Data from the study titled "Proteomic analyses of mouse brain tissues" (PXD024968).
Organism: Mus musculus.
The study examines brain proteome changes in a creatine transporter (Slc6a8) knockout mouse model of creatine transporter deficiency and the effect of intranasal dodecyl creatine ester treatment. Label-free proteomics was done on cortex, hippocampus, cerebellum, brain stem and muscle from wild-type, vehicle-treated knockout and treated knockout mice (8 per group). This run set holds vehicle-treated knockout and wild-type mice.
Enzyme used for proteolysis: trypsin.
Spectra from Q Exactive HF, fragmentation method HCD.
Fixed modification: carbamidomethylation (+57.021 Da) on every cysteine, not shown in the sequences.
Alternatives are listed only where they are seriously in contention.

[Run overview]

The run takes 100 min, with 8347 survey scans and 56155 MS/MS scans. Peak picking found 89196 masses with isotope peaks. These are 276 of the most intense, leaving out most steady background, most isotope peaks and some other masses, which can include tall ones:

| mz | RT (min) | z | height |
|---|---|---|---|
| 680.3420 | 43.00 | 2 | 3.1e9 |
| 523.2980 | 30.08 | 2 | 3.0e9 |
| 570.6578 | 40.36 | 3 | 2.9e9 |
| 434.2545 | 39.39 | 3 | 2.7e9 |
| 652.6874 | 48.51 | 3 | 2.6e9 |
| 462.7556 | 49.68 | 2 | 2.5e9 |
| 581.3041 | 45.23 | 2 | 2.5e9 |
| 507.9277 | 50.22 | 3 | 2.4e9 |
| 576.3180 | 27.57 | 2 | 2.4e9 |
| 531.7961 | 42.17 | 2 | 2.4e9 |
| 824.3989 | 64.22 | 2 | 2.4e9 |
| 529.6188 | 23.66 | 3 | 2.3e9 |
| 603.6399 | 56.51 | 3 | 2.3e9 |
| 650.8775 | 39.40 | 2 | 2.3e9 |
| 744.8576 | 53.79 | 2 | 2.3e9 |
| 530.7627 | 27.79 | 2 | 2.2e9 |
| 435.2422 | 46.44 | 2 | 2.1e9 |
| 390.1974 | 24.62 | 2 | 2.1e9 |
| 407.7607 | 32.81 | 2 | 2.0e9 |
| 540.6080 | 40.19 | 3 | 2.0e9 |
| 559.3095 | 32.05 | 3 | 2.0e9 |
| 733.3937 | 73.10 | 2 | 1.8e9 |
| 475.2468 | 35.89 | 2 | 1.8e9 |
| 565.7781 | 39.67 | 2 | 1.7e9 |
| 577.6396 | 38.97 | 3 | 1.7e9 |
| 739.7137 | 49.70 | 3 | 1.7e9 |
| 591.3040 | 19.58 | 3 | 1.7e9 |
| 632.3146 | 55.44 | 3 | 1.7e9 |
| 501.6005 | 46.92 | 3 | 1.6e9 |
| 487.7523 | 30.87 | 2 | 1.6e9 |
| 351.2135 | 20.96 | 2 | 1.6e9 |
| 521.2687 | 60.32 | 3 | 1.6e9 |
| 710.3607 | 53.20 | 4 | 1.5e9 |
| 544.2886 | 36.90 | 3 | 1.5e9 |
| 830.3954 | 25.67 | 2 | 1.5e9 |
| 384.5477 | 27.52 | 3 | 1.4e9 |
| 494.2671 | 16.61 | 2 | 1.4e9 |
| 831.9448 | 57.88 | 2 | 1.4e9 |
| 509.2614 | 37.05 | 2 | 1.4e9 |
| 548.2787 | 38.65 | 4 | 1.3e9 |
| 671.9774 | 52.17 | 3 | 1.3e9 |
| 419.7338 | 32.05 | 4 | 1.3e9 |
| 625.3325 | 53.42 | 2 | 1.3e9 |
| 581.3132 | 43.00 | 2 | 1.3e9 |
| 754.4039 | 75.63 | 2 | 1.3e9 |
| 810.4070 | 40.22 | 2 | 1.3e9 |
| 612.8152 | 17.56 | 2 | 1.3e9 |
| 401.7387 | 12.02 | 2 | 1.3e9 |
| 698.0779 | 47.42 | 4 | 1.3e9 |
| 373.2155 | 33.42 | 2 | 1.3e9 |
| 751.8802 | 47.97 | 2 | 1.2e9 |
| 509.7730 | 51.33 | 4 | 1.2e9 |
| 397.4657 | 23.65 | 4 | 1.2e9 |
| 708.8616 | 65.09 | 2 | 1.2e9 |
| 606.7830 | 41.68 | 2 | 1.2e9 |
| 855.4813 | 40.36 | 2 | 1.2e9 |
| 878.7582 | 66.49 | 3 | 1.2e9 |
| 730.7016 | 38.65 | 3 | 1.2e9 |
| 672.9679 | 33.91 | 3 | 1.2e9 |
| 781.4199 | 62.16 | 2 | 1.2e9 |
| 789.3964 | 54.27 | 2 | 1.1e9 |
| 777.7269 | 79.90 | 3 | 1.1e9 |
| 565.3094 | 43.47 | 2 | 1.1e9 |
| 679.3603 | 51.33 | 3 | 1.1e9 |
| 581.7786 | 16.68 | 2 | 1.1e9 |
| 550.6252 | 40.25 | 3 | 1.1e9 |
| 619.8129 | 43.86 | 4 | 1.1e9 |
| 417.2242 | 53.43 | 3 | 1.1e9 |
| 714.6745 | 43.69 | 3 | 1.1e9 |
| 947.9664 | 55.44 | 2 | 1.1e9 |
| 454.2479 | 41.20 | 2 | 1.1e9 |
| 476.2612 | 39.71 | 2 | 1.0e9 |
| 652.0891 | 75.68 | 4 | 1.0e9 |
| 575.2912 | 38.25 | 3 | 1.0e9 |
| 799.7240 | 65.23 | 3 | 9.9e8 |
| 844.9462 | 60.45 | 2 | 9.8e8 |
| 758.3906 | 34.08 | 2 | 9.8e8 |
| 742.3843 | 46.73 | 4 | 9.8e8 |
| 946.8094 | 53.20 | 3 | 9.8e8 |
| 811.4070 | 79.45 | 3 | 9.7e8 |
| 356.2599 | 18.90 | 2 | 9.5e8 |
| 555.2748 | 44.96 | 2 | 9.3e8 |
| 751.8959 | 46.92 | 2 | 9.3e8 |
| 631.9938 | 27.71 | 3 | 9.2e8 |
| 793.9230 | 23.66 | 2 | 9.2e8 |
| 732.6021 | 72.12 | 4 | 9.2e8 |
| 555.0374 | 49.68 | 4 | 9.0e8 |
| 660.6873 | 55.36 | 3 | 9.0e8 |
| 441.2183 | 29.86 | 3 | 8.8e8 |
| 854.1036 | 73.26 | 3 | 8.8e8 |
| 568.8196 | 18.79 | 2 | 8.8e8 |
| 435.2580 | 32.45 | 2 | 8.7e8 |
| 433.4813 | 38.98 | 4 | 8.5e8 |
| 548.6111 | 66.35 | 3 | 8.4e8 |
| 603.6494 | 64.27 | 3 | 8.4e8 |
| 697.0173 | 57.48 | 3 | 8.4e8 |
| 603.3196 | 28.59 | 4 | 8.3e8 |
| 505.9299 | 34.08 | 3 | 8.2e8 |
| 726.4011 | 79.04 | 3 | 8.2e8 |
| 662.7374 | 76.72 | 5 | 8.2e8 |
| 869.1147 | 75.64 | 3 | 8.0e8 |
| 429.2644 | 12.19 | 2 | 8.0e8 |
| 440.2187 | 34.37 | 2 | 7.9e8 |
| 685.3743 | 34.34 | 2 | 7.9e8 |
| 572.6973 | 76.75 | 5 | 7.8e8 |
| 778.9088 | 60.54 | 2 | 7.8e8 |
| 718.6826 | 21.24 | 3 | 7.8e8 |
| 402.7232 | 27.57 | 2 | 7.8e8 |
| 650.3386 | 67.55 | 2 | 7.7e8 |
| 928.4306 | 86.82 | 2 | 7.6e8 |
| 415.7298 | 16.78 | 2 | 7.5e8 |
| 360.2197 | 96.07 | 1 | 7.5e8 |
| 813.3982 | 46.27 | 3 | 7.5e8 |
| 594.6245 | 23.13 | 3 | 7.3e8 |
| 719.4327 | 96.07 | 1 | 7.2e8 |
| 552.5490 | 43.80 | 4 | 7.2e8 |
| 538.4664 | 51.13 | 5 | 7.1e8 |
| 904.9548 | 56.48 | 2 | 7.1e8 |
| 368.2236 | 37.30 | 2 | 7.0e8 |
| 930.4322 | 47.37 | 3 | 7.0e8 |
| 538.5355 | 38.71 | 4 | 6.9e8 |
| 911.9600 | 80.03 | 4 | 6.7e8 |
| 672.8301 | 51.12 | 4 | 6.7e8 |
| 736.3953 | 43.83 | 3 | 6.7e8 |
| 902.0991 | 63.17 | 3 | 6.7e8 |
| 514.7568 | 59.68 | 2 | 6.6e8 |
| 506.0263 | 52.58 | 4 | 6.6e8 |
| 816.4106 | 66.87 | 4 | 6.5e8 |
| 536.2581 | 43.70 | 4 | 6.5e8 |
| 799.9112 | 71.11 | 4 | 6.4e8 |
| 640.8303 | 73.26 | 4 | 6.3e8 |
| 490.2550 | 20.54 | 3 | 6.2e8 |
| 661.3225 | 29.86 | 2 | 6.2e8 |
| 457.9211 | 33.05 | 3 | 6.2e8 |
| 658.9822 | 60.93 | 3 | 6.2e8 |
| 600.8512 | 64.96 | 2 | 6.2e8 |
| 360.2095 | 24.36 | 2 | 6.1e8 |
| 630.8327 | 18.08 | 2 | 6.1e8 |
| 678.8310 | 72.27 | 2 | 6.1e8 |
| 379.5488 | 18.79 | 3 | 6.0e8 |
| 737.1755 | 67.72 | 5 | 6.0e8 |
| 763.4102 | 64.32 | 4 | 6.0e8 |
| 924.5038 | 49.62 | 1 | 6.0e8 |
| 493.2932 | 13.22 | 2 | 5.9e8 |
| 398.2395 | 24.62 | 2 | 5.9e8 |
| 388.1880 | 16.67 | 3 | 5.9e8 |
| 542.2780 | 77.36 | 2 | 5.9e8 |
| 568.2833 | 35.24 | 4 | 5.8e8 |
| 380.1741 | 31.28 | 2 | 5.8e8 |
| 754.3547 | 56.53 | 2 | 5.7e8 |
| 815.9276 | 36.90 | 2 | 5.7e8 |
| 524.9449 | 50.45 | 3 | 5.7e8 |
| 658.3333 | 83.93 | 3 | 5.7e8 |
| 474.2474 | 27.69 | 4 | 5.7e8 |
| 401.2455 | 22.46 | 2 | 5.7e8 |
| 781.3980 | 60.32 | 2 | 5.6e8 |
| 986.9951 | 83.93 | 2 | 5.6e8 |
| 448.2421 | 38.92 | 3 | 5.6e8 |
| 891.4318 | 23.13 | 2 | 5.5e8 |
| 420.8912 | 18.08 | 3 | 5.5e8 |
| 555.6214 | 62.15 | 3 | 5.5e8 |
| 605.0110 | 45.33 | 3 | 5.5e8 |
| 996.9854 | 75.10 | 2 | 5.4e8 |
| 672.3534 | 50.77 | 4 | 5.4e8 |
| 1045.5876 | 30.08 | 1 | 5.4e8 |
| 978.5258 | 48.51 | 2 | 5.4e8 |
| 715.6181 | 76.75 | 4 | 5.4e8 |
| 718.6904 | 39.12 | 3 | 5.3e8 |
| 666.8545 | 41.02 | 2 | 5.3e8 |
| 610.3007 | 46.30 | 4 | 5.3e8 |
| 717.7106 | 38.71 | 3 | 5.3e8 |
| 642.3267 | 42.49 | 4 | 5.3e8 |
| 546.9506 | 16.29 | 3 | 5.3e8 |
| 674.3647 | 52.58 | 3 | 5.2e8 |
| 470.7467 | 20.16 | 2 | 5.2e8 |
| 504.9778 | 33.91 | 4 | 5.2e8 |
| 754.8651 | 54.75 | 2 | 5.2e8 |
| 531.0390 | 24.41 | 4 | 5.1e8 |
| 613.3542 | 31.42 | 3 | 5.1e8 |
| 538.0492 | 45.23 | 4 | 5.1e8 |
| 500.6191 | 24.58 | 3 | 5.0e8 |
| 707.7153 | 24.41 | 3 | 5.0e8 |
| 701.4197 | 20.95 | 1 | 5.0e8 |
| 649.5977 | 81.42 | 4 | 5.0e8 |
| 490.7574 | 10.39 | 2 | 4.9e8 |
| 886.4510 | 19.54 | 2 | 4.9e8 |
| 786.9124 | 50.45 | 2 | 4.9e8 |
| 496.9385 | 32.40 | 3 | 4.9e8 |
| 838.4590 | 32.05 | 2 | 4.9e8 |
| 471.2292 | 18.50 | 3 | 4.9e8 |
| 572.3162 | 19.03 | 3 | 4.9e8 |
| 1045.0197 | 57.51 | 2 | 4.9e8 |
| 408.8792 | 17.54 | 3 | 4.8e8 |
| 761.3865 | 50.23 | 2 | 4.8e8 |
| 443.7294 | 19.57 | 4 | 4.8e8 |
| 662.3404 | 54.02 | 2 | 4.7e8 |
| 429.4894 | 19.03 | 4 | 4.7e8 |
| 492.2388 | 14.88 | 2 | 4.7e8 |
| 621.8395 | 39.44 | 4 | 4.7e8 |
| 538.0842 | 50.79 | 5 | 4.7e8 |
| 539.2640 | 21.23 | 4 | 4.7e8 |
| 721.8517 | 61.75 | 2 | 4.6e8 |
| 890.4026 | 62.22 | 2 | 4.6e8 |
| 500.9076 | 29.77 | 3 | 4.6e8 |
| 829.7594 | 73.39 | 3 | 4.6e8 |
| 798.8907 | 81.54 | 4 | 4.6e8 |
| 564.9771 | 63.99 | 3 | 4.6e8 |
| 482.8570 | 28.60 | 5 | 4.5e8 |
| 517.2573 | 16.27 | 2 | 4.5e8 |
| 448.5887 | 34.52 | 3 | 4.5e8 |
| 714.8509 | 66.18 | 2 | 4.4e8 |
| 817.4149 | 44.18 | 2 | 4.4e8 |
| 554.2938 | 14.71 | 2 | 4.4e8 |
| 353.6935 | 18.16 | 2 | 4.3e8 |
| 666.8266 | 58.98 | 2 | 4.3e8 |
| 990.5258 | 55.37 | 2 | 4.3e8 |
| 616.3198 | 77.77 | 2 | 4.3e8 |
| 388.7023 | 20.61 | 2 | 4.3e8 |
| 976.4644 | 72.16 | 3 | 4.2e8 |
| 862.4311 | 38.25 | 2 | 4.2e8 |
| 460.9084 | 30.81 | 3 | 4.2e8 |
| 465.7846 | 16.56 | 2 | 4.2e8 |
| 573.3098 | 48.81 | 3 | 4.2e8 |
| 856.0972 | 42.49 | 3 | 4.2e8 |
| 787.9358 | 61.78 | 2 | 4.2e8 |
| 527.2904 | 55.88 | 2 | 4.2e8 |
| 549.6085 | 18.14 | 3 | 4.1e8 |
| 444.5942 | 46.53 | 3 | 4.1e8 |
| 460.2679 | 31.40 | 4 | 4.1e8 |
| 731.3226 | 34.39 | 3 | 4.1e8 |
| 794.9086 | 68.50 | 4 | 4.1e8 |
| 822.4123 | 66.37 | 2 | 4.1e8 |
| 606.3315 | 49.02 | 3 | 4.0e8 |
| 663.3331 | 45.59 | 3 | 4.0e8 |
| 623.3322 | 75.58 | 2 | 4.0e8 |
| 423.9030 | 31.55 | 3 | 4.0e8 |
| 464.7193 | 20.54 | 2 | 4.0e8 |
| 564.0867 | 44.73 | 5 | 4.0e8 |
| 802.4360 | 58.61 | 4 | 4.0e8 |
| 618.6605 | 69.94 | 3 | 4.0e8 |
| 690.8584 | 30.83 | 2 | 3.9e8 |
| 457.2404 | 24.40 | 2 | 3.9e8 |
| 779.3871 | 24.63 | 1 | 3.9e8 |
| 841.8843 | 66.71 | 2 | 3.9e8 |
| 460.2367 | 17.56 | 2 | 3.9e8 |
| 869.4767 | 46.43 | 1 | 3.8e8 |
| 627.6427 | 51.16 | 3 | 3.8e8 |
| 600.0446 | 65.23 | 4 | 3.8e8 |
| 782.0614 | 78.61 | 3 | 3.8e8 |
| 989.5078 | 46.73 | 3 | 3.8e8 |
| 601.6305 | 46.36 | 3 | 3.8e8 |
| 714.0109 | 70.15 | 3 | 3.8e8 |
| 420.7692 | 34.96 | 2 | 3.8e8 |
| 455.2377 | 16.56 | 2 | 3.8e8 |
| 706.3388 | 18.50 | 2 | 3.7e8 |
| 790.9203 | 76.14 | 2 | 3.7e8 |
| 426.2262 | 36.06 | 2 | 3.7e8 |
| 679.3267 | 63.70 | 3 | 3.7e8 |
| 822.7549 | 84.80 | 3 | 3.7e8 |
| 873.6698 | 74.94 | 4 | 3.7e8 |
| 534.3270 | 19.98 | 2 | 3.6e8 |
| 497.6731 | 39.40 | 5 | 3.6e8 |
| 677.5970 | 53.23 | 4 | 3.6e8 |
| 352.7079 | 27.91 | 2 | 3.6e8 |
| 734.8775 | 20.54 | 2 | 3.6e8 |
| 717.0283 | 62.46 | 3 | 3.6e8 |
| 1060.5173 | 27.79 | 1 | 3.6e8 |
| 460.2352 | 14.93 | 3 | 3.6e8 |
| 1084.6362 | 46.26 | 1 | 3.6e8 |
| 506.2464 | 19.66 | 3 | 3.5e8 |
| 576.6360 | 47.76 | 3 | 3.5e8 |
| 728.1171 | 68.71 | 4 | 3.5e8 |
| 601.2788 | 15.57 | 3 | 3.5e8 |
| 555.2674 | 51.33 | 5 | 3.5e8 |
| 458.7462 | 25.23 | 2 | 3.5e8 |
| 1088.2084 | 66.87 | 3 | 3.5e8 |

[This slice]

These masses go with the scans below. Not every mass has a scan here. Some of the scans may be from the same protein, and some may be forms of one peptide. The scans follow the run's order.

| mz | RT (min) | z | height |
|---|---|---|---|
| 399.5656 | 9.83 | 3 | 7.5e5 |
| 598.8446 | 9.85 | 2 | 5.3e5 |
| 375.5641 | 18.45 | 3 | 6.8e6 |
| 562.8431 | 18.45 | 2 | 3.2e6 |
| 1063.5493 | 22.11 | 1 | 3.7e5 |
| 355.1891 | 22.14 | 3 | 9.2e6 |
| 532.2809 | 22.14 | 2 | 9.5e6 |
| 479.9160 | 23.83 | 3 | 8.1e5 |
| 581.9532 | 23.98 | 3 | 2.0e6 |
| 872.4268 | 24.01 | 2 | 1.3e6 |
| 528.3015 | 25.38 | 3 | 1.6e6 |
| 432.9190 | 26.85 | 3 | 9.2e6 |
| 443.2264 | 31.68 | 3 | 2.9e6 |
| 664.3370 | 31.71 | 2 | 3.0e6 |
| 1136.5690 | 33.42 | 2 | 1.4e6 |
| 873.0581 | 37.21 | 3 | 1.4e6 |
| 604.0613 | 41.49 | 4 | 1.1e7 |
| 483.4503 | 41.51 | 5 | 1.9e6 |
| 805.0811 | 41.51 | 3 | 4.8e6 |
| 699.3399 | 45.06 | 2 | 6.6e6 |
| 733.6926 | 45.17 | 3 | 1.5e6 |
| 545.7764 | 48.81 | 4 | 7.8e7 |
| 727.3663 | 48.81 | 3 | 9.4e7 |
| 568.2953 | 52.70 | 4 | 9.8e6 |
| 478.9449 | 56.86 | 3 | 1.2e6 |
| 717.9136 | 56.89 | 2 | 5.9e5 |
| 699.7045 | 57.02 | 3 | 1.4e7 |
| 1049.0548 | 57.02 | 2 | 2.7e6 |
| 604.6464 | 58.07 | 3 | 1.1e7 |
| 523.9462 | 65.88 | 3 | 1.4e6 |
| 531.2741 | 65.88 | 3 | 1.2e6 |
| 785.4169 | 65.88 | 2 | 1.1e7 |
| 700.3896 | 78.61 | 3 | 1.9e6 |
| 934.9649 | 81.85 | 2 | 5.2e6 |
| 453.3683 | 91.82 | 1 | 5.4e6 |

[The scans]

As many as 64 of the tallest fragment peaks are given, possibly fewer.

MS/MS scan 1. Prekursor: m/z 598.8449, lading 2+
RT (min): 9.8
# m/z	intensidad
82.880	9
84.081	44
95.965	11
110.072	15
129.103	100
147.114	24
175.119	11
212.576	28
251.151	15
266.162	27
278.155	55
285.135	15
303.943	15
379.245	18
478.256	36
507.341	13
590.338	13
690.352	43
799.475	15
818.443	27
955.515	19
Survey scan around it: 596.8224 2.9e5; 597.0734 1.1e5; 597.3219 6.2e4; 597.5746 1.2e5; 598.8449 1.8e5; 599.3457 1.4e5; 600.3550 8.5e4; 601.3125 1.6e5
Proposed peptide: KLHKPVTDMK
Reliability: 0.99
Alternatives: none
Labelled peaks:
  129.10 y1-H2O
  278.16 y2
  84.08 K-NH3 immonium
  690.35 y6
  478.26 y8++
  818.44 y7
  266.16 internal-HK
  147.11 y1
  955.52 y8
  379.25 b3
  110.07 H immonium
  251.15 internal-LH
  507.34 b4
  590.34 precursor-NH3++

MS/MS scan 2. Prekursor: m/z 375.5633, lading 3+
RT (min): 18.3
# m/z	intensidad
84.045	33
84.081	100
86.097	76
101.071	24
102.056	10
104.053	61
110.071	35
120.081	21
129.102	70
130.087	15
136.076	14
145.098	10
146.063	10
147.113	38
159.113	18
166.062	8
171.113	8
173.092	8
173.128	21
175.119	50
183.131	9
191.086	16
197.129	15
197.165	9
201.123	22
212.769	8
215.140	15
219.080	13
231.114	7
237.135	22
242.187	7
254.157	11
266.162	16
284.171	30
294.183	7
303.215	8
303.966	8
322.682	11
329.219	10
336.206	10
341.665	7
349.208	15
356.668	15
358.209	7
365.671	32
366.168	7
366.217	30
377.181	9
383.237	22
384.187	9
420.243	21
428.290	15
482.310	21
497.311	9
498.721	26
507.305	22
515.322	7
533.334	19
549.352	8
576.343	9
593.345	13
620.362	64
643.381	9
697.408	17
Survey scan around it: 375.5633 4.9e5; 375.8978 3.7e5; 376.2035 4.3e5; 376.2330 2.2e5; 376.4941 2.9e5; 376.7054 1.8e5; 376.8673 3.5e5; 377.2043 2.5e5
Proposed peptide: KLSVSQVVHK
Reliability: 0.99
Alternatives: none
Labelled peaks:
  84.08 K-NH3 immonium
  86.10 L/I immonium
  129.10 y1-H2O
  147.11 y1
  110.07 H immonium
  84.05 Q-NH3 immonium
  284.17 y2
  366.22 y3-NH3
  101.07 Q immonium
  383.24 y3
  482.31 y4
  697.41 y6
  266.16 y2-H2O
  428.29 b4
  130.09 y1-NH3
  349.21 y6++
  593.35 y5-NH3
  336.21 internal-VVH
  329.22 b3
  643.38 b6
  497.31 b5-H2O
  515.32 b5
  242.19 b2

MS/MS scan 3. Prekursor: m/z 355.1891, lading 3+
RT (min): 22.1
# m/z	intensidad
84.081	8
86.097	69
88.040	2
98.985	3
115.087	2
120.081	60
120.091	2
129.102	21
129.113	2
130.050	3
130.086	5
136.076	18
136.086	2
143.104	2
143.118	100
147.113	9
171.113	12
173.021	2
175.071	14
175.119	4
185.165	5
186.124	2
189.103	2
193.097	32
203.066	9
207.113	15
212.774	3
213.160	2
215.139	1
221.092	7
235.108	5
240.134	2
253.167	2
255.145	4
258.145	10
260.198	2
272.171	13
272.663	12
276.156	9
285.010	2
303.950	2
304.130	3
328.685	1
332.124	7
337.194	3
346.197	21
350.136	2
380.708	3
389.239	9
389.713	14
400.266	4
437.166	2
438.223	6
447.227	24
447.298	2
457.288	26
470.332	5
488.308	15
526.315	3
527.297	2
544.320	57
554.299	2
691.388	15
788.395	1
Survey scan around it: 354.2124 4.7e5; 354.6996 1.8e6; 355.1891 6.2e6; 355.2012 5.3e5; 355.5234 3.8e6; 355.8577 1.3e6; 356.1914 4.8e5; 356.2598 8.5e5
Proposed peptide: GLDSFSGKPR
Reliability: 0.99
Alternatives: none
Labelled peaks:
  143.12 a2
  86.10 L/I immonium
  120.08 F immonium
  544.32 y5
  457.29 y4
  447.23 y8++
  346.20 y6++
  691.39 y6
  207.11 internal-SF-CO
  175.07 internal-DS-CO
  389.71 y7++
  272.17 y2
  171.11 b2
  272.66 y5++
  258.15 a3
  203.07 internal-DS
  84.08 K-NH3 immonium
  332.12 internal-DSF-H2O
  438.22 y8-H2O++
  235.11 internal-SF
  255.15 y2-NH3
  175.12 y1
  400.27 y3
  337.19 y6-H2O++
  380.71 y7-H2O++
  527.30 y5-NH3
  186.12 internal-GK
  350.14 internal-DSF
  437.17 internal-DSFS
  88.04 D immonium
  129.11 R immonium

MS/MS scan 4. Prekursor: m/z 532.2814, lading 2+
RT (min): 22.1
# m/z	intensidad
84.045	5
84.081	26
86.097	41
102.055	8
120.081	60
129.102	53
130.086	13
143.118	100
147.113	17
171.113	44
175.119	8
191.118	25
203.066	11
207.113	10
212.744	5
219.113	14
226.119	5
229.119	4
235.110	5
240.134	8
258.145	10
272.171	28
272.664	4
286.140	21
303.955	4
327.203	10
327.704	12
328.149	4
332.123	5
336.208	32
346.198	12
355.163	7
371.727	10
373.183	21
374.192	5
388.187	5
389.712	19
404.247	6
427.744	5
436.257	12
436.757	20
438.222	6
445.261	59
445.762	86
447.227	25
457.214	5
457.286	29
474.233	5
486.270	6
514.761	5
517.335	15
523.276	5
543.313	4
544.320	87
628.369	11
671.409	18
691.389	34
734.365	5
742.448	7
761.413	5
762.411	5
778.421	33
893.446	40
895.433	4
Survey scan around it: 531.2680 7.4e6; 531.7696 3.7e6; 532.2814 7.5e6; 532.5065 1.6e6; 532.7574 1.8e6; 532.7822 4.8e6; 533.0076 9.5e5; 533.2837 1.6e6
Same neutral mass as scan 3, in a different charge state and at about the same time. Shared peaks include scan 3's y2, y4, y5, y5++, y6, y6++, y7++ and y8++.
Proposed peptide: GLDSFSGKPR
Reliability: 0.99
Alternatives: none
Labelled peaks:
  143.12 a2
  544.32 y5
  120.08 F immonium
  171.11 b2
  86.10 L/I immonium
  893.45 y8
  691.39 y6
  778.42 y7
  457.29 y4
  272.17 y2
  84.08 K-NH3 immonium
  447.23 y8++
  286.14 b3
  389.71 y7++
  346.20 y6++
  203.07 internal-DS
  258.15 a3
  207.11 internal-SF-CO
  175.12 y1
  355.16 b4-H2O
  438.22 y8-H2O++
  388.19 b8-NH3++
  235.11 internal-SF
  523.28 precursor-H2O++
  272.66 y5++
  229.12 internal-LD

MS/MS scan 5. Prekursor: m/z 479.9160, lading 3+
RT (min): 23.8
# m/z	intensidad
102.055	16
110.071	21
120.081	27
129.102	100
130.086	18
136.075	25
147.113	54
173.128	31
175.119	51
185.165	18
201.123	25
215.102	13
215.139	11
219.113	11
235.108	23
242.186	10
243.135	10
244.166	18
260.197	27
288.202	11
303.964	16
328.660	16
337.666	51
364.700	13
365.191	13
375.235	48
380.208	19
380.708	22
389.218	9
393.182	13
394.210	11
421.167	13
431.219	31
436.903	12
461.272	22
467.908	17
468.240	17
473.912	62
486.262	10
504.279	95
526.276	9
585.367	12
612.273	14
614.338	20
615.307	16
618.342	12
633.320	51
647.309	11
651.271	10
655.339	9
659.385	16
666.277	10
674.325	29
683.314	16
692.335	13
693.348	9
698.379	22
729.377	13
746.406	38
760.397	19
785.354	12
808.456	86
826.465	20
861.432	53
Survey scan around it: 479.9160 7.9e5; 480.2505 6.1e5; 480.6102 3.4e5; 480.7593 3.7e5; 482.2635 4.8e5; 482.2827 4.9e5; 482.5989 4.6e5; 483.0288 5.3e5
Proposed peptide: EYRKDLEESIR
Reliability: 0.99
Alternatives: none
Labelled peaks:
  504.28 y4
  473.91 precursor-H2O+++
  861.43 y7
  175.12 y1
  337.67 b5-H2O++
  633.32 y5
  375.24 y3
  746.41 y6
  431.22 y7++
  173.13 internal-SI-CO
  674.33 b5-H2O
  136.08 Y immonium
  201.12 internal-SI
  615.31 y5-H2O
  102.06 a1
  729.38 y6-NH3
  692.34 b5
  364.70 y6-H2O++
  365.19 y6-NH3++
  436.90 y10+++
  215.14 internal-LE-CO
  288.20 y2
  394.21 b6-H2O++
  486.26 y4-H2O
  243.14 internal-LE

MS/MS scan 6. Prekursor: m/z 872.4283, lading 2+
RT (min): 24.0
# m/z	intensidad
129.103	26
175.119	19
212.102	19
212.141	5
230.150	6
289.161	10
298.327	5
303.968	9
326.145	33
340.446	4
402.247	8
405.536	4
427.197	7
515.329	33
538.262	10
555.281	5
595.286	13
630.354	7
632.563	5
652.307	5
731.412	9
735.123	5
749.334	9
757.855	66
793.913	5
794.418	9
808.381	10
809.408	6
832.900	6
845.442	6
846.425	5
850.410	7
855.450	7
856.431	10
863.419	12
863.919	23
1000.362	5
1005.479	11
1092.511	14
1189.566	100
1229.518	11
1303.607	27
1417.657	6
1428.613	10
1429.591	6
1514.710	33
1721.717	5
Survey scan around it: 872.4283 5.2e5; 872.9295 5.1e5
Proposed peptide: KTPNNPSCNTDLINR
Reliability: 0.99
Alternatives: none
Labelled peaks:
  1189.57 y10
  757.86 y13++
  515.33 y4
  326.15 internal-PNN
  1514.71 y13
  1303.61 y11
  863.92 precursor-NH3++
  212.10 internal-PN
  175.12 y1
  1092.51 y9
  595.29 y10++
  863.42 precursor-H2O++
  1005.48 y8
  1229.52 b11
  538.26 b5-NH3
  808.38 y14++
  289.16 y2
  749.33 y13-NH3++
  731.41 y6
  402.25 y3
  630.35 y5
  427.20 internal-TPNN
  1417.66 y12
  230.15 b2
  845.44 y7
  652.31 y11++
  555.28 b5
  212.14 b2-H2O

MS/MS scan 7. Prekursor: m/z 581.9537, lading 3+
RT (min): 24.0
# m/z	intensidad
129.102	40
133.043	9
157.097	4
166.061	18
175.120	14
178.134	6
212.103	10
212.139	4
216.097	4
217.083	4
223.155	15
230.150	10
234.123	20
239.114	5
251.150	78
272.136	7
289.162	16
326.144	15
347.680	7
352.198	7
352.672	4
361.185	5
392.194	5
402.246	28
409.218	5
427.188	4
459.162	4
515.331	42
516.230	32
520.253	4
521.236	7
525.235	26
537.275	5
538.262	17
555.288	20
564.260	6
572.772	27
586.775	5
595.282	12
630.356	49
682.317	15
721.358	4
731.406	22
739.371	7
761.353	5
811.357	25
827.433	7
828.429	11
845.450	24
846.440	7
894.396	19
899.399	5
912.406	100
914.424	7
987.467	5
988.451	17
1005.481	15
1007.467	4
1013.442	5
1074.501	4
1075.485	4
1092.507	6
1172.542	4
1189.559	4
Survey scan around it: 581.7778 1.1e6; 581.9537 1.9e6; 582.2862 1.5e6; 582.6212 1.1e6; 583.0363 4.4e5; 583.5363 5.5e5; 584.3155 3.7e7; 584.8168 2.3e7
Same neutral mass as scan 6, at another charge and at about the same time. Shared peaks include that scan's y4, y5, y6, y7, y8, y9, y10 and y10++.
Proposed peptide: KTPNNPSCNTDLINR
Reliability: 0.99
Alternatives: none
Labelled peaks:
  630.36 y5
  515.33 y4
  402.25 y3
  845.45 y7
  731.41 y6
  555.29 b5
  538.26 b5-NH3
  988.45 y8-NH3
  289.16 y2
  326.14 internal-PNN
  1005.48 y8
  175.12 y1
  595.28 y10++
  828.43 y7-NH3
  230.15 b2
  212.10 internal-PN
  133.04 C(cam) immonium
  272.14 y2-NH3
  827.43 y7-H2O
  739.37 b7
  1092.51 y9
  899.40 b8
  361.19 b7-H2O++
  586.78 y10-NH3++
  1013.44 b9
  987.47 y8-H2O
  537.28 b5-H2O
  212.14 b2-H2O
  721.36 b7-H2O
  1172.54 y10-NH3
  1075.49 y9-NH3
  1189.56 y10
  459.16 internal-NPSC
  1074.50 y9-H2O
  217.08 internal-TD
  216.10 internal-NT
Another precursor seems to contribute: LHTESGEFSR/2 at m/z 581.78, with b2 251.15, b3 352.20, y3 409.22, y6 682.32, y7 811.36, y8 912.41

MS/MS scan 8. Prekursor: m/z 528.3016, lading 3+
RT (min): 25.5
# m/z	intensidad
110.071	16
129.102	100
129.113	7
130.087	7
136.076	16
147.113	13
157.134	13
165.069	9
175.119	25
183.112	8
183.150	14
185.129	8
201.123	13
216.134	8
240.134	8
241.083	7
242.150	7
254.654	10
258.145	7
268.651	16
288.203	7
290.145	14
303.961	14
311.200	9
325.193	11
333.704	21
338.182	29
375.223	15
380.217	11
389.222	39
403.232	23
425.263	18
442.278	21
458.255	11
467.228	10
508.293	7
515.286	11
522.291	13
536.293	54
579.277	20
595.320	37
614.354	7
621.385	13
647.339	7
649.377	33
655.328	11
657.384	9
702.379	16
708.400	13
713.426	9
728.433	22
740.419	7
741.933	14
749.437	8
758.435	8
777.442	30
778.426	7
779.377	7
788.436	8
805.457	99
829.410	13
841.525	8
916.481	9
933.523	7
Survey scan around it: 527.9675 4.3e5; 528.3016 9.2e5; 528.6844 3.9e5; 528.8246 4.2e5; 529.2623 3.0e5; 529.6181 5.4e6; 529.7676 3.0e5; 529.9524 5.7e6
Proposed peptide: ERLHLQPIKEYR isolated at M+1
Reliability: 0.98
Alternatives: none
Labelled peaks:
  805.46 y6
  536.29 b4
  389.22 b6++
  595.32 y4
  649.38 b5
  777.44 b6
  338.18 y2
  175.12 y1
  403.23 y6++
  268.65 b4++
  110.07 H immonium
  136.08 Y immonium
  621.39 a5
  522.29 precursor-NH3+++
  708.40 y5
  515.29 y8-NH3++
  325.19 b5++
  380.22 b6-H2O++
  458.26 y7-H2O++
  467.23 y3
  916.48 y7-NH3
  788.44 y6-NH3
  240.13 internal-KE-H2O
  749.44 a6
  242.15 internal-LQ
  258.15 internal-KE
  933.52 y7
  129.11 R immonium

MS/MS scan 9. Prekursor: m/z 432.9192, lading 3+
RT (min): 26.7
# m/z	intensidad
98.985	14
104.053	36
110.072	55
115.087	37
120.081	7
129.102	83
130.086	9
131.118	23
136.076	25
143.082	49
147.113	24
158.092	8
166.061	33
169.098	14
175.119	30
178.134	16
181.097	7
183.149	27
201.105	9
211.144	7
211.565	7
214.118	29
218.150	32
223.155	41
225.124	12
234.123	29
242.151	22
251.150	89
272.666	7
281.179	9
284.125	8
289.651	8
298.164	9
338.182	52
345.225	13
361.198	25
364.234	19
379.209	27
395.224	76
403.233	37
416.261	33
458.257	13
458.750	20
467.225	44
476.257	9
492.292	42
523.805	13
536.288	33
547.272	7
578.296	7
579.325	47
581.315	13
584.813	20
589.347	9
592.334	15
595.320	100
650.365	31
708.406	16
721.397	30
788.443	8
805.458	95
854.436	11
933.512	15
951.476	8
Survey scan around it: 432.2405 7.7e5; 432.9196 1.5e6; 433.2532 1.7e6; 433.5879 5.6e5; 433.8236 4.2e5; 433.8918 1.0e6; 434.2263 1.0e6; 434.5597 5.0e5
Proposed peptide: LHLQPIKEYR
Reliability: 0.99
Alternatives: none
Labelled peaks:
  595.32 y4
  805.46 y6
  251.15 b2
  395.22 y9+++
  110.07 H immonium
  338.18 y2
  467.23 y3
  492.29 b4
  223.16 a2
  403.23 y6++
  175.12 y1
  183.15 internal-PI-CO
  379.21 internal-HLQ
  136.08 Y immonium
  242.15 internal-LQ
  458.75 y7-NH3++
  364.23 b3
  708.41 y5
  592.33 y9++
  933.51 y7
  458.26 y7-H2O++
  523.81 y8++
  589.35 b5
  298.16 y4++
  289.65 y4-NH3++
  158.09 y1-NH3
  211.14 internal-PI
  578.30 y4-NH3

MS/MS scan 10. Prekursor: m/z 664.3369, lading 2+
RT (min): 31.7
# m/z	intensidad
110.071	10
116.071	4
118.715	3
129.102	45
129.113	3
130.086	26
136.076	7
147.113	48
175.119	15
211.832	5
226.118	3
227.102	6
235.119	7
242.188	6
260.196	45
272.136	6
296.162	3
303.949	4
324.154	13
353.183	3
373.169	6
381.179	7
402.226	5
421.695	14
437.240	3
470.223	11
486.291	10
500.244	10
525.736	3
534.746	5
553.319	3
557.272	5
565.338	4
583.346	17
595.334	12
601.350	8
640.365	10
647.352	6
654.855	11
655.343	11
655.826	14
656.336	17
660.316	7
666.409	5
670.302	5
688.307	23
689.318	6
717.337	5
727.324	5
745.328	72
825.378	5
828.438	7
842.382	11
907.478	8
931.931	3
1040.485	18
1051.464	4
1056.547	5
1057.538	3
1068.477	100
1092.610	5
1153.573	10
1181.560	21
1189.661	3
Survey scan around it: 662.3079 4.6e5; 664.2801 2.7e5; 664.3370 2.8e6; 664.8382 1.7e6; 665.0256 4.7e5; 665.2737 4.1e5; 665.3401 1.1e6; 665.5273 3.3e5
Proposed peptide: RDVEGMGPPEIK
Reliability: 0.99
Alternatives: none
Labelled peaks:
  1068.48 b10
  745.33 b7
  147.11 y1
  260.20 y2
  129.10 y1-H2O
  130.09 y1-NH3
  688.31 b6
  1181.56 b11
  1040.49 a10
  583.35 y5
  655.83 precursor-NH3++
  421.70 b8++
  324.15 internal-PPE
  842.38 b8
  470.22 b9++
  1153.57 a11
  640.37 y6
  500.24 b4
  486.29 y4
  381.18 internal-GPPE
  828.44 y8
  660.32 a6
  272.14 b2
  373.17 b7++
  242.19 y2-H2O
  227.10 internal-PE
  557.27 b5
  534.75 b10++
  1056.55 y10
  717.34 a7
  670.30 b6-H2O
  727.32 b7-H2O
  1051.46 b10-NH3
  565.34 y5-H2O
  525.74 b10-H2O++
  437.24 internal-PPEI
  129.11 a1

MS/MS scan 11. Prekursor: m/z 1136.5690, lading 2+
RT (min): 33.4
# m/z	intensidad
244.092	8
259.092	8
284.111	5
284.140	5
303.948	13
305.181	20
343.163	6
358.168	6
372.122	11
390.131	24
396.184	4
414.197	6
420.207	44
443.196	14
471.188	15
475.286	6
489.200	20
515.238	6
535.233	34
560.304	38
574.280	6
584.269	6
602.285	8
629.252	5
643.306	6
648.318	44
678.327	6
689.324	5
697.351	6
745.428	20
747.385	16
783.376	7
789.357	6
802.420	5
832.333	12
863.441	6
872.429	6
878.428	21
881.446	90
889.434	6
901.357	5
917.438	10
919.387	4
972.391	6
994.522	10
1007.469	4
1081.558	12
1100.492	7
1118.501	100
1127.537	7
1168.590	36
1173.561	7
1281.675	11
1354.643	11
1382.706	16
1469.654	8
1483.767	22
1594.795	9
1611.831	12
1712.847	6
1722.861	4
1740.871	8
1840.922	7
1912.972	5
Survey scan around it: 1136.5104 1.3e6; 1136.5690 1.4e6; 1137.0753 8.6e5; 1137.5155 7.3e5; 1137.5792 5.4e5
Proposed peptide: SSSVATQQTTLSSIPSHPSTAGK
Reliability: 0.90
Alternatives: none
Labelled peaks:
  881.45 y9
  560.30 y6
  1168.59 y12
  1483.77 y15
  1382.71 y14
  1081.56 y11
  1611.83 y16
  1281.68 y13
  994.52 y10
  1594.80 y16-NH3
  244.09 b3-H2O
  1173.56 b12-H2O
  1840.92 y18
  515.24 b6-H2O
  643.31 b7-H2O
  1712.85 b17
  343.16 b4-H2O
  863.44 y9-H2O
  358.17 internal-TQQ
  697.35 y7
  414.20 b5-H2O
  1722.86 y17-NH3

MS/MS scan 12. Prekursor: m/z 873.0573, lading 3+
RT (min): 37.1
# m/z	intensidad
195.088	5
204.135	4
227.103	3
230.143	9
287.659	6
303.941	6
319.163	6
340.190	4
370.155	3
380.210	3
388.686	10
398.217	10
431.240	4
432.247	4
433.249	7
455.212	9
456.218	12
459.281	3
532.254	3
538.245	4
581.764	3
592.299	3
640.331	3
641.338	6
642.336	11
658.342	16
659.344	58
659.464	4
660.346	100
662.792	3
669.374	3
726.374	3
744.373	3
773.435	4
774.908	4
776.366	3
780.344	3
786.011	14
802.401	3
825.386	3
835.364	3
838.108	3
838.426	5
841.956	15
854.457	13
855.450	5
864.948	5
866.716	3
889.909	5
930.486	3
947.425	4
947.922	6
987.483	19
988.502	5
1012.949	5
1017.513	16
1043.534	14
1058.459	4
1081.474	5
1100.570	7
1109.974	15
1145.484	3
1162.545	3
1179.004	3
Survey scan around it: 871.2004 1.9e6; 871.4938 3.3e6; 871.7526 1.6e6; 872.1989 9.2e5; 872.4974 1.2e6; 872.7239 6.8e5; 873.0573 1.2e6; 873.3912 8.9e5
Proposed peptide: LFHGHMDECLTISPSDSDDQRR isolated at M+1
Reliability: 0.99
Alternatives: none
Labelled peaks:
  1109.97 y19++
  786.01 y20+++
  388.69 y6++
  398.22 b3
  230.14 y3++
  947.92 y16++ M+1
  287.66 y4++
  1081.47 y18++
  1012.95 y17++
  889.91 y15++
  947.43 y16++
  1058.46 y9-NH3
  538.25 y9++
  1145.48 y10-NH3
  825.39 y14++
  380.21 b3-H2O
  459.28 y3
  581.76 y10++
  592.30 b5
  776.37 y6
  866.72 precursor-H2O+++

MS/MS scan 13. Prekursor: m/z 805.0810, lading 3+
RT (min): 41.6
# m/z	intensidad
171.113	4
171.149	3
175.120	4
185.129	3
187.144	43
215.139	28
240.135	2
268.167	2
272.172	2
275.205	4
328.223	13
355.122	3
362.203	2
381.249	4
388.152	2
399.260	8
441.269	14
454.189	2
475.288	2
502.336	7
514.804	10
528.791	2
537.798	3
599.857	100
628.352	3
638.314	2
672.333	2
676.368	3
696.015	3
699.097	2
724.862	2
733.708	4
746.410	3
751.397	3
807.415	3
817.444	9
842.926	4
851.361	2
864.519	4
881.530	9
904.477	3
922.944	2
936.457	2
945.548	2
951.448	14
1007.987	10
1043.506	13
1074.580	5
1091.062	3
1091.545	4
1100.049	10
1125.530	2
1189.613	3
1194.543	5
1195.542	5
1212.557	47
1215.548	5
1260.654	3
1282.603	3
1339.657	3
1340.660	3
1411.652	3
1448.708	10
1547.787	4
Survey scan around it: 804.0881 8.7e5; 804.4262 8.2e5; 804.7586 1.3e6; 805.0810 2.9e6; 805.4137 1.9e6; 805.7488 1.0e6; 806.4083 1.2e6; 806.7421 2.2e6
Proposed peptide: TLLALGCHVGMADEKAEDNLKK
Reliability: 0.99
Alternatives: none
Labelled peaks:
  187.14 a2
  215.14 b2
  951.45 y17++
  1043.51 y19++
  328.22 b3
  1100.05 y20++
  1448.71 y13
  1007.99 y18++
  817.44 y7
  399.26 b4
  502.34 y4
  1074.58 y9
  171.11 internal-LG
  275.21 y2
  1091.55 y20-NH3++
  381.25 b4-H2O
  733.71 y20+++
  1547.79 y14
  842.93 y15++
  1260.65 y11
  537.80 y9++
  185.13 internal-LA
  746.41 y6
  1340.66 b13 M+1
  1189.61 y10
  1091.06 y20-H2O++
  1339.66 b13
  355.12 internal-GCH
  724.86 y13++
  945.55 y8
  1125.53 b21-NH3++
  454.19 internal-GCHV
  528.79 y9-H2O++
  922.94 y16++

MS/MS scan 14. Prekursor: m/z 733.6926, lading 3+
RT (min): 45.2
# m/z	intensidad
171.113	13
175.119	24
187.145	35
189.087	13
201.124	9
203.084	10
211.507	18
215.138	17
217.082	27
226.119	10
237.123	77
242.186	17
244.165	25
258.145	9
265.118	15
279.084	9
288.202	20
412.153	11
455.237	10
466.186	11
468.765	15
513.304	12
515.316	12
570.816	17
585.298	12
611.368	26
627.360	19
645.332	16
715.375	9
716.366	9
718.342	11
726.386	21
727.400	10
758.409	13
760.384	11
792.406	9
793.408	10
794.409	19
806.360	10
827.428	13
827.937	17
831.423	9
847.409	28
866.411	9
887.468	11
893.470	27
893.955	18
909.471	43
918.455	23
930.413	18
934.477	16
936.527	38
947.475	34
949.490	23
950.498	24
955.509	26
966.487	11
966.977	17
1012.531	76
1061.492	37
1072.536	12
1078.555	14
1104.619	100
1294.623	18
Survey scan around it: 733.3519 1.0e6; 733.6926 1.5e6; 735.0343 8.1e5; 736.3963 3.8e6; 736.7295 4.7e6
Proposed peptide: TYM[+15.9949]MSNGYKPAPLDLSHVR isolated at M+3
Reliability: 0.65
Alternatives: TYM[+15.9949]MSN[+0.9840]GYKPAPLDLSHVR isolated at M+2 (confidence 0.20); TYMM[+15.9949]SNGYKPAPLDLSHVR isolated at M+3 (confidence 0.05)
Labelled peaks, taking the likeliest candidate:
  1104.62 y10
  237.12 a2
  936.53 y8
  611.37 y5
  175.12 y1
  726.39 y6
  827.94 y15++ M+1
  934.48 y17-CH4SO++
  468.77 y8++
  265.12 b2
  827.43 y15++
  966.49 y17++
  412.15 b3

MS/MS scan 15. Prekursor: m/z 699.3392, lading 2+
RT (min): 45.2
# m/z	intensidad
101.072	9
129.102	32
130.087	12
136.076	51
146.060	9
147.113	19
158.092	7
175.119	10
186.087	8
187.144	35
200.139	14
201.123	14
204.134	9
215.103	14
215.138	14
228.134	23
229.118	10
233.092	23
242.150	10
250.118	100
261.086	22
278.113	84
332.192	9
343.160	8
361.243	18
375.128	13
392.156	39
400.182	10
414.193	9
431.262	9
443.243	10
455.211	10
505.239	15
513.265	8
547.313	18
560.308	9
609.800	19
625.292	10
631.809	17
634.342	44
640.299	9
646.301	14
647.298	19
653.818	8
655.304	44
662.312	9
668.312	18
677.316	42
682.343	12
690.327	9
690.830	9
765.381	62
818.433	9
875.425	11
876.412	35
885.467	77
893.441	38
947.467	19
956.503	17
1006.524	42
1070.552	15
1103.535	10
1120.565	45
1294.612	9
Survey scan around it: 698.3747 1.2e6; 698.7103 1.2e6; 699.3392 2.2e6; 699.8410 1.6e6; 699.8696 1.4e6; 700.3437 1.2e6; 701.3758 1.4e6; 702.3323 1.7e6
Proposed peptide: NYNLQMSGETLK
Reliability: 0.99
Alternatives: none
Labelled peaks:
  250.12 a2
  278.11 b2
  765.38 y7
  136.08 Y immonium
  1120.57 y10
  634.34 y6
  1006.52 y9
  392.16 b3
  893.44 y8
  876.41 y8-NH3
  187.14 internal-TL-CO
  129.10 y1-H2O
  228.13 internal-NL
  261.09 b2-NH3
  147.11 y1
  361.24 y3
  547.31 y5
  505.24 b4
  200.14 internal-NL-CO
  215.14 internal-TL
  375.13 b3-NH3
  130.09 y1-NH3
  875.43 y8-H2O
  1103.54 y10-NH3
  242.15 internal-LQ
  101.07 Q immonium
  690.83 precursor-NH3++

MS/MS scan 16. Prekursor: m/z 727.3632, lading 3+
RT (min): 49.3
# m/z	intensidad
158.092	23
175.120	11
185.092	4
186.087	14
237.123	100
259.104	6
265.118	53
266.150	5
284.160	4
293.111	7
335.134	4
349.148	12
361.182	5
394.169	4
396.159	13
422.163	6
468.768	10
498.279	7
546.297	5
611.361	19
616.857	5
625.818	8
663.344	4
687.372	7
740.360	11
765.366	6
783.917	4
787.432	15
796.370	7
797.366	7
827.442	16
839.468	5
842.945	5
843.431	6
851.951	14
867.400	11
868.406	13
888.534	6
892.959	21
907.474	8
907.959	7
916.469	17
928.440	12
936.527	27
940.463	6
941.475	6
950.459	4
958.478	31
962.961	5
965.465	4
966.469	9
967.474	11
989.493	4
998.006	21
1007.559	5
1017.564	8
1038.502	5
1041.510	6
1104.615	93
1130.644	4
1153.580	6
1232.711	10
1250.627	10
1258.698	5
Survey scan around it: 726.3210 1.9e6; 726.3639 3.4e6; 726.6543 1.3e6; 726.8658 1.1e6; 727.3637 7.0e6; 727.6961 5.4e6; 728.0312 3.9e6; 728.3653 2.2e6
Proposed peptide: TYMMSNGYKPAPLDLSHVR
Reliability: 0.90
Alternatives: none
Labelled peaks:
  237.12 a2
  1104.62 y10
  265.12 b2
  958.48 y17++
  936.53 y8
  158.09 y1-NH3
  892.96 y16++
  611.36 y5
  827.44 y15++
  396.16 b3
  175.12 y1
  1232.71 y11
  468.77 y8++
  498.28 y4
  422.16 internal-SNGY
  259.10 internal-SNG
  616.86 y11++
  839.47 y7
  266.15 internal-PAP
  1007.56 y9
  663.34 internal-PLDLSH
  335.13 internal-NGY
  783.92 y14++

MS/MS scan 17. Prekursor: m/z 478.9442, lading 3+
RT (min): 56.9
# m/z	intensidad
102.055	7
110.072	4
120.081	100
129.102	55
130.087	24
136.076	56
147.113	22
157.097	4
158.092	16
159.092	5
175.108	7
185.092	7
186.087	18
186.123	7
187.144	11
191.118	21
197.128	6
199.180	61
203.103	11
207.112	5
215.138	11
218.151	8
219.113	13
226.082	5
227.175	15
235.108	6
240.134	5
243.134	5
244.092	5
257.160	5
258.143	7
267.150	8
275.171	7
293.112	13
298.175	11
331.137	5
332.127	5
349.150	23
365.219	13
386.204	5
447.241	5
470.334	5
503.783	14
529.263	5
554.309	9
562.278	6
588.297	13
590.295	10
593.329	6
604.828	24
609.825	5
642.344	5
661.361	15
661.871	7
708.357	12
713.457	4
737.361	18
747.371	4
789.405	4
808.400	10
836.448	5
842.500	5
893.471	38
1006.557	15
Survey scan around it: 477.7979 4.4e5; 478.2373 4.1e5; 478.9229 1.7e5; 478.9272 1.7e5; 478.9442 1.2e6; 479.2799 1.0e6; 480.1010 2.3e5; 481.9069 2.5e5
Proposed peptide: LLTTIGKDLDFAK
Reliability: 0.99
Alternatives: none
Labelled peaks:
  120.08 F immonium
  199.18 a2
  129.10 y1-H2O
  893.47 y8
  604.83 y11++
  130.09 y1-NH3
  147.11 y1
  191.12 internal-FA-CO
  227.18 b2
  1006.56 y9
  503.78 y9++
  219.11 internal-FA
  365.22 y3
  708.36 y6
  187.14 internal-LT-CO
  215.14 internal-LT
  203.10 internal-TT
  554.31 y10++
  218.15 y2
  175.11 internal-TT-CO
  185.09 internal-TT-H2O
  186.12 internal-GK
  593.33 y5
  197.13 internal-LT-H2O
  836.45 y7
  842.50 b8
  447.24 y8++

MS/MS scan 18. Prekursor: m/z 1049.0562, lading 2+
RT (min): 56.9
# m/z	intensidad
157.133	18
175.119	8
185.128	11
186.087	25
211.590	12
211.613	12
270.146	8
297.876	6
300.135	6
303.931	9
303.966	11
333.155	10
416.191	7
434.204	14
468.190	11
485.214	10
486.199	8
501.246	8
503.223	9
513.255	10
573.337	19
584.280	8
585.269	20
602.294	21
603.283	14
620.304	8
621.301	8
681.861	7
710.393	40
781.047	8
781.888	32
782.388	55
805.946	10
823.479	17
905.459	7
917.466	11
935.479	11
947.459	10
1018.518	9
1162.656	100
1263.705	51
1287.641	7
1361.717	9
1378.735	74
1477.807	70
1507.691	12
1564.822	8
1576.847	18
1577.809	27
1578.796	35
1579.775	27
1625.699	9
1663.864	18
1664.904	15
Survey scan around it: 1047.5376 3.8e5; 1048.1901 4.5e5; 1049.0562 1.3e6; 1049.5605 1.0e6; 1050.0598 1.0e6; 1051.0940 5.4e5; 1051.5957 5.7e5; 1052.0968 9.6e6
Proposed peptide: ANFTSVVDTPEIIHAQQVK
Reliability: 0.99
Alternatives: none
Labelled peaks:
  1162.66 y10
  1378.74 y12
  1477.81 y13
  1263.71 y11
  710.39 y6
  1578.80 b15-NH3
  1577.81 b15-H2O
  186.09 b2
  602.29 b6-H2O
  573.34 y5
  823.48 y7
  434.20 b4
  603.28 b6-NH3
  917.47 b17-H2O++
  333.16 b3
  1361.72 y12-NH3
  503.22 b5-H2O
  620.30 b6
  416.19 b4-H2O

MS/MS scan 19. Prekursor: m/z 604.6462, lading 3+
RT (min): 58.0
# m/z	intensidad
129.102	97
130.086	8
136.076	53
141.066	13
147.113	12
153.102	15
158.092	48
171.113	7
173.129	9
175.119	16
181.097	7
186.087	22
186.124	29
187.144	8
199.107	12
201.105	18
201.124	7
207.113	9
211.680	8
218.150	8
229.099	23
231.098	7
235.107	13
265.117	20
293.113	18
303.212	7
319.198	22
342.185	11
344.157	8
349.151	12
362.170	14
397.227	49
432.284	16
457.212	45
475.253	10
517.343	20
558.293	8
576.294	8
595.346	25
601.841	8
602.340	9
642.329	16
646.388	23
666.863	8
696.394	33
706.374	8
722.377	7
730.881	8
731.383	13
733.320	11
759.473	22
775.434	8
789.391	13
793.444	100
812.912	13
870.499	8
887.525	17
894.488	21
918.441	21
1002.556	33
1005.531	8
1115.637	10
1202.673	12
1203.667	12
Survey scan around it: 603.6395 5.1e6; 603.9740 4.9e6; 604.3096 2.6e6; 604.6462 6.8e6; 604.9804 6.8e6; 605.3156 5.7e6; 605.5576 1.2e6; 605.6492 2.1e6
Proposed peptide: GKPMLDFETPTYITAK
Reliability: 0.99
Alternatives: none
Labelled peaks:
  793.44 y7
  129.10 y1-H2O
  136.08 Y immonium
  397.23 y7++
  457.21 internal-PMLD
  696.39 y6
  186.12 b2
  595.35 y5
  319.20 y3
  894.49 y8
  918.44 b8
  432.28 y4
  642.33 b6
  362.17 internal-PTY
  789.39 b7
  147.11 y1
  733.32 internal-PMLDFE
  342.19 internal-PML
  475.25 internal-PTYI
  218.15 y2
  1005.53 y9-H2O
  775.43 y7-H2O
  130.09 y1-NH3
  201.12 y2-NH3
Another precursor seems to contribute: NAYEESLDQLETLKR/3 at m/z 603.64, with y1 175.12, b2 186.09, y2 303.21, b3 349.15, y4 517.34, y5 646.39, y6 759.47, y8 1002.56, y9 1115.64, y10 1202.67

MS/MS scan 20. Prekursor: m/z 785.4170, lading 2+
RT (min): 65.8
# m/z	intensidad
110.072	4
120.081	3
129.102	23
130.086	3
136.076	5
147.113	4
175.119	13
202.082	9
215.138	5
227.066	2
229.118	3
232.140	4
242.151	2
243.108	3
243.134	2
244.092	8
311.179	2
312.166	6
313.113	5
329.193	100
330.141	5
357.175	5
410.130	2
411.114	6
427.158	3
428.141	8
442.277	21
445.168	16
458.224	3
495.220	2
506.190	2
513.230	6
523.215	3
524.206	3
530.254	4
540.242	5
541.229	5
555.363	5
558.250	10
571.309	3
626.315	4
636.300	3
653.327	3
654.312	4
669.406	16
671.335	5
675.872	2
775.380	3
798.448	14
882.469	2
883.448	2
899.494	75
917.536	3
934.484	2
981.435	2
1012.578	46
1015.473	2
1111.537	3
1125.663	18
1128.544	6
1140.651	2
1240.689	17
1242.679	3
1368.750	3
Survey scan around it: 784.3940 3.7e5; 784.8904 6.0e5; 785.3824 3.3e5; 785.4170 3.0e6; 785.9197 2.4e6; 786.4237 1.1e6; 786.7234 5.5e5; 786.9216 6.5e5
Proposed peptide: SNQDLITENLLPGR
Reliability: 0.99
Alternatives: none
Labelled peaks:
  329.19 y3
  899.49 y8
  1012.58 y9
  442.28 y4
  1125.66 y10
  1240.69 y11
  445.17 b4
  669.41 y6
  798.45 y7
  175.12 y1
  558.25 b5
  202.08 b2
  244.09 internal-QD
  428.14 b4-NH3
  312.17 y3-NH3
  1128.54 b10
  541.23 b5-NH3
  555.36 y5
  330.14 b3
  357.18 internal-QDL
  540.24 b5-H2O
  215.14 internal-IT
  313.11 b3-NH3
  671.34 b6
  654.31 b6-NH3
  530.25 a5
  232.14 y2
  427.16 b4-H2O
  458.22 internal-ITEN
  1368.75 y12
  653.33 b6-H2O
  229.12 internal-DL
  243.11 internal-NQ
  675.87 y12-H2O++
  1015.47 b9
  882.47 y8-NH3

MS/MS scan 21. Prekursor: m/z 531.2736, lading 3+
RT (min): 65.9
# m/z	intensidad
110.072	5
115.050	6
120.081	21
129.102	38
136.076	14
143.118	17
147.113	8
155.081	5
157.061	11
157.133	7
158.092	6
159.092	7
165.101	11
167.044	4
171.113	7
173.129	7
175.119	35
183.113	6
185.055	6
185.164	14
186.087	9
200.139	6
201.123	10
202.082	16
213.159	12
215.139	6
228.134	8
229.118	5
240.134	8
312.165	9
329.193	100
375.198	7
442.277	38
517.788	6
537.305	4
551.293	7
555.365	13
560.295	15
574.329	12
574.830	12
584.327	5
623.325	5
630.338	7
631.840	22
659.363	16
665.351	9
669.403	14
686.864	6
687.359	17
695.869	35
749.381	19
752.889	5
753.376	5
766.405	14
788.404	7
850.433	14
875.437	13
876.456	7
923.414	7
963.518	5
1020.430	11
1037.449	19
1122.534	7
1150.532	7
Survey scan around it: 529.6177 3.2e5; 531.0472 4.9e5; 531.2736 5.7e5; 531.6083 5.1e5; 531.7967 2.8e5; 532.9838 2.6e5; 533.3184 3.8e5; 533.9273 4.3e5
Proposed peptide: no confident match

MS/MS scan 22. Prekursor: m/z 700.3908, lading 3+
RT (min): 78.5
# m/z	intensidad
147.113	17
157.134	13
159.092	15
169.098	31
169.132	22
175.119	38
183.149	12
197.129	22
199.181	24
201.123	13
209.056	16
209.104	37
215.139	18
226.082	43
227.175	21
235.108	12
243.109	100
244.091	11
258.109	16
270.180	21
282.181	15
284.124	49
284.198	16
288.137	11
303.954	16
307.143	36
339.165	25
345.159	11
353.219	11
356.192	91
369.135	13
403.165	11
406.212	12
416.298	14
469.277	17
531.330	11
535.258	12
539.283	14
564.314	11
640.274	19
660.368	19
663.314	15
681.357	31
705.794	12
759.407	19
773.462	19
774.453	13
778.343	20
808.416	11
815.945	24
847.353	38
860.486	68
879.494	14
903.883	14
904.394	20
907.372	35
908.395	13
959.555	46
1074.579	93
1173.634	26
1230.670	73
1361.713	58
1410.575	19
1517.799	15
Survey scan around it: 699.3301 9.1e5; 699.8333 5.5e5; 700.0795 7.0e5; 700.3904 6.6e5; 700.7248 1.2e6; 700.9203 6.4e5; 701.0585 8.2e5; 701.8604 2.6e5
Proposed peptide: NQLILGVMGVDVSLEDIKR
Reliability: 0.99
Alternatives: none
Labelled peaks:
  243.11 b2
  1074.58 y9
  356.19 b3
  1230.67 y11
  860.49 y7
  1361.71 y12
  959.56 y8
  226.08 b2-NH3
  175.12 y1
  681.36 y12++
  1173.63 y10
  339.17 b3-NH3
  815.95 y15++
  199.18 internal-LI-CO
  270.18 internal-LGV
  227.18 internal-LI
  759.41 y14++
  660.37 y5
  469.28 b4
  284.20 internal-ILG
  1517.80 y14
  416.30 y3
  201.12 internal-SL
  345.16 internal-GVMG
  288.14 internal-GVM
  403.17 internal-MGVD
  531.33 y4

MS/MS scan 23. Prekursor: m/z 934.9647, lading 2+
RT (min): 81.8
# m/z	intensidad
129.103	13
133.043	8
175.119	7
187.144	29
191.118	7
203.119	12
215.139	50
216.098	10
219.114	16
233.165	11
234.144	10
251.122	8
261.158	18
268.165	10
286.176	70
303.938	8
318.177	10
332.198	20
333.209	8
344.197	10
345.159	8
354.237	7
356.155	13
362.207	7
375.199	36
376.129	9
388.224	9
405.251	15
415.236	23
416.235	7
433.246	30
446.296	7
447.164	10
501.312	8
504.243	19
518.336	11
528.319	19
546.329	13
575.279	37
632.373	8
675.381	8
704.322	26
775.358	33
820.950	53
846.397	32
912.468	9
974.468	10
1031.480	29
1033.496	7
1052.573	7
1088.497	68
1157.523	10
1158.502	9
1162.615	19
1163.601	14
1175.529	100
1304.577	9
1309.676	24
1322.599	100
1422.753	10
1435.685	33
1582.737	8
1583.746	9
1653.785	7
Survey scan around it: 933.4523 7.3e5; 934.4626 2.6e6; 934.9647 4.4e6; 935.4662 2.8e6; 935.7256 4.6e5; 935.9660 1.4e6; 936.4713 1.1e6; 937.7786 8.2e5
Proposed peptide: TNCALFSTNLDWLVSK
Reliability: 0.90
Alternatives: none
Labelled peaks:
  1309.68 y11
  1162.62 y10
  129.10 y1-H2O
  216.10 b2
  447.16 b4
  1422.75 y12
  234.14 y2
  376.13 b3
  333.21 y3
  632.37 y5
  133.04 C(cam) immonium
  446.30 y4

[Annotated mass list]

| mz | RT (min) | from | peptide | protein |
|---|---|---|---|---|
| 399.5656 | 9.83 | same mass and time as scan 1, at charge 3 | KLHKPVTDMK | Neb |
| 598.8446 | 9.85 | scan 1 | KLHKPVTDMK | Neb |
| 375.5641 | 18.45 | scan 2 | KLSVSQVVHK | Serpina3k |
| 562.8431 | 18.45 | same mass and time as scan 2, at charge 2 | KLSVSQVVHK | Serpina3k |
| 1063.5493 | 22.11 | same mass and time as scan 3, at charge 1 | GLDSFSGKPR | Ryr1 |
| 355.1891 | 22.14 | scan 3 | GLDSFSGKPR | Ryr1 |
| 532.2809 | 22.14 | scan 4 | GLDSFSGKPR | Ryr1 |
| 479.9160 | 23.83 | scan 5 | EYRKDLEESIR | Neb |
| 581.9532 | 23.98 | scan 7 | KTPNNPSCNTDLINR | Cacna2d1 |
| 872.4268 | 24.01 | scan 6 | KTPNNPSCNTDLINR | Cacna2d1 |
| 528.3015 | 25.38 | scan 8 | ERLHLQPIKEYR isolated at M+1 | Ryr1 |
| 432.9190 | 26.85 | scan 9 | LHLQPIKEYR | Ryr1 |
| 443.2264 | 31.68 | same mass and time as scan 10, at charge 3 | RDVEGMGPPEIK | Ryr1 |
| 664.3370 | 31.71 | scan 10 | RDVEGMGPPEIK | Ryr1 |
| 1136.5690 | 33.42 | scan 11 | SSSVATQQTTLSSIPSHPSTAGK | Neb |
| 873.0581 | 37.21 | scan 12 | LFHGHMDECLTISPSDSDDQRR isolated at M+1 | Ryr1 |
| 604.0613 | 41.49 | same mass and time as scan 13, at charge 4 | TLLALGCHVGMADEKAEDNLKK | Ryr1 |
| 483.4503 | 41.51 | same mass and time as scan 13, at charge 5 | TLLALGCHVGMADEKAEDNLKK | Ryr1 |
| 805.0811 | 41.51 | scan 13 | TLLALGCHVGMADEKAEDNLKK | Ryr1 |
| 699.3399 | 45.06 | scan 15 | NYNLQMSGETLK | Ryr1 |
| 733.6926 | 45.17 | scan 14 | TYM[+15.9949]MSNGYKPAPLDLSHVR isolated at M+3 (modification uncertain) | Ryr1 |
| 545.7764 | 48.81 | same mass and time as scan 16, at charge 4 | TYMMSNGYKPAPLDLSHVR | Ryr1 |
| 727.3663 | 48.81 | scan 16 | TYMMSNGYKPAPLDLSHVR | Ryr1 |
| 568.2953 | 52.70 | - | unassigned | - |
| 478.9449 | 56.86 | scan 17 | LLTTIGKDLDFAK | Eif4g1 |
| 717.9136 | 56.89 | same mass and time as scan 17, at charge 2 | LLTTIGKDLDFAK | Eif4g1 |
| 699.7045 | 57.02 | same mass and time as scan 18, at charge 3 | ANFTSVVDTPEIIHAQQVK | Neb |
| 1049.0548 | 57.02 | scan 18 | ANFTSVVDTPEIIHAQQVK | Neb |
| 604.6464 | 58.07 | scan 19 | GKPMLDFETPTYITAK | Neb |
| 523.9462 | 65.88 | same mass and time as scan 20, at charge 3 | SNQDLITENLLPGR | Ryr1 |
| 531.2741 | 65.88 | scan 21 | unassigned | - |
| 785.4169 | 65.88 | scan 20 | SNQDLITENLLPGR | Ryr1 |
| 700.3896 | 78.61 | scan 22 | NQLILGVMGVDVSLEDIKR | Cacna2d1 |
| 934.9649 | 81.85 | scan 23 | TNCALFSTNLDWLVSK | Ryr1 |
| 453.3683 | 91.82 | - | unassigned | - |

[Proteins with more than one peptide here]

- Scans 1, 5, 11, 18 and 19: 5 peptides of Nebulin (Neb, A0A571BF58). These scans cover residues 6597-6606, 6670-6685, 6732-6742, 6817-6835 and 7445-7467 of its 7523 residues.
- Scans 3, 4, 8, 9, 10, 12, 13, 14, 15, 16, 20 and 23: 10 peptides of Ryanodine receptor 1 (Ryr1, E9PZQ0). These scans cover residues 223-244, 330-341, 418-427, 536-551, 617-630, 820-831, 920-953 and 959-977 of its 5035 residues.
- Scans 6, 7 and 22: 2 peptides of Voltage-dependent calcium channel subunit alpha-2/delta-1 (Cacna2d1, O08532). These scans cover residues 481-499 and 690-704 of its 1103 residues.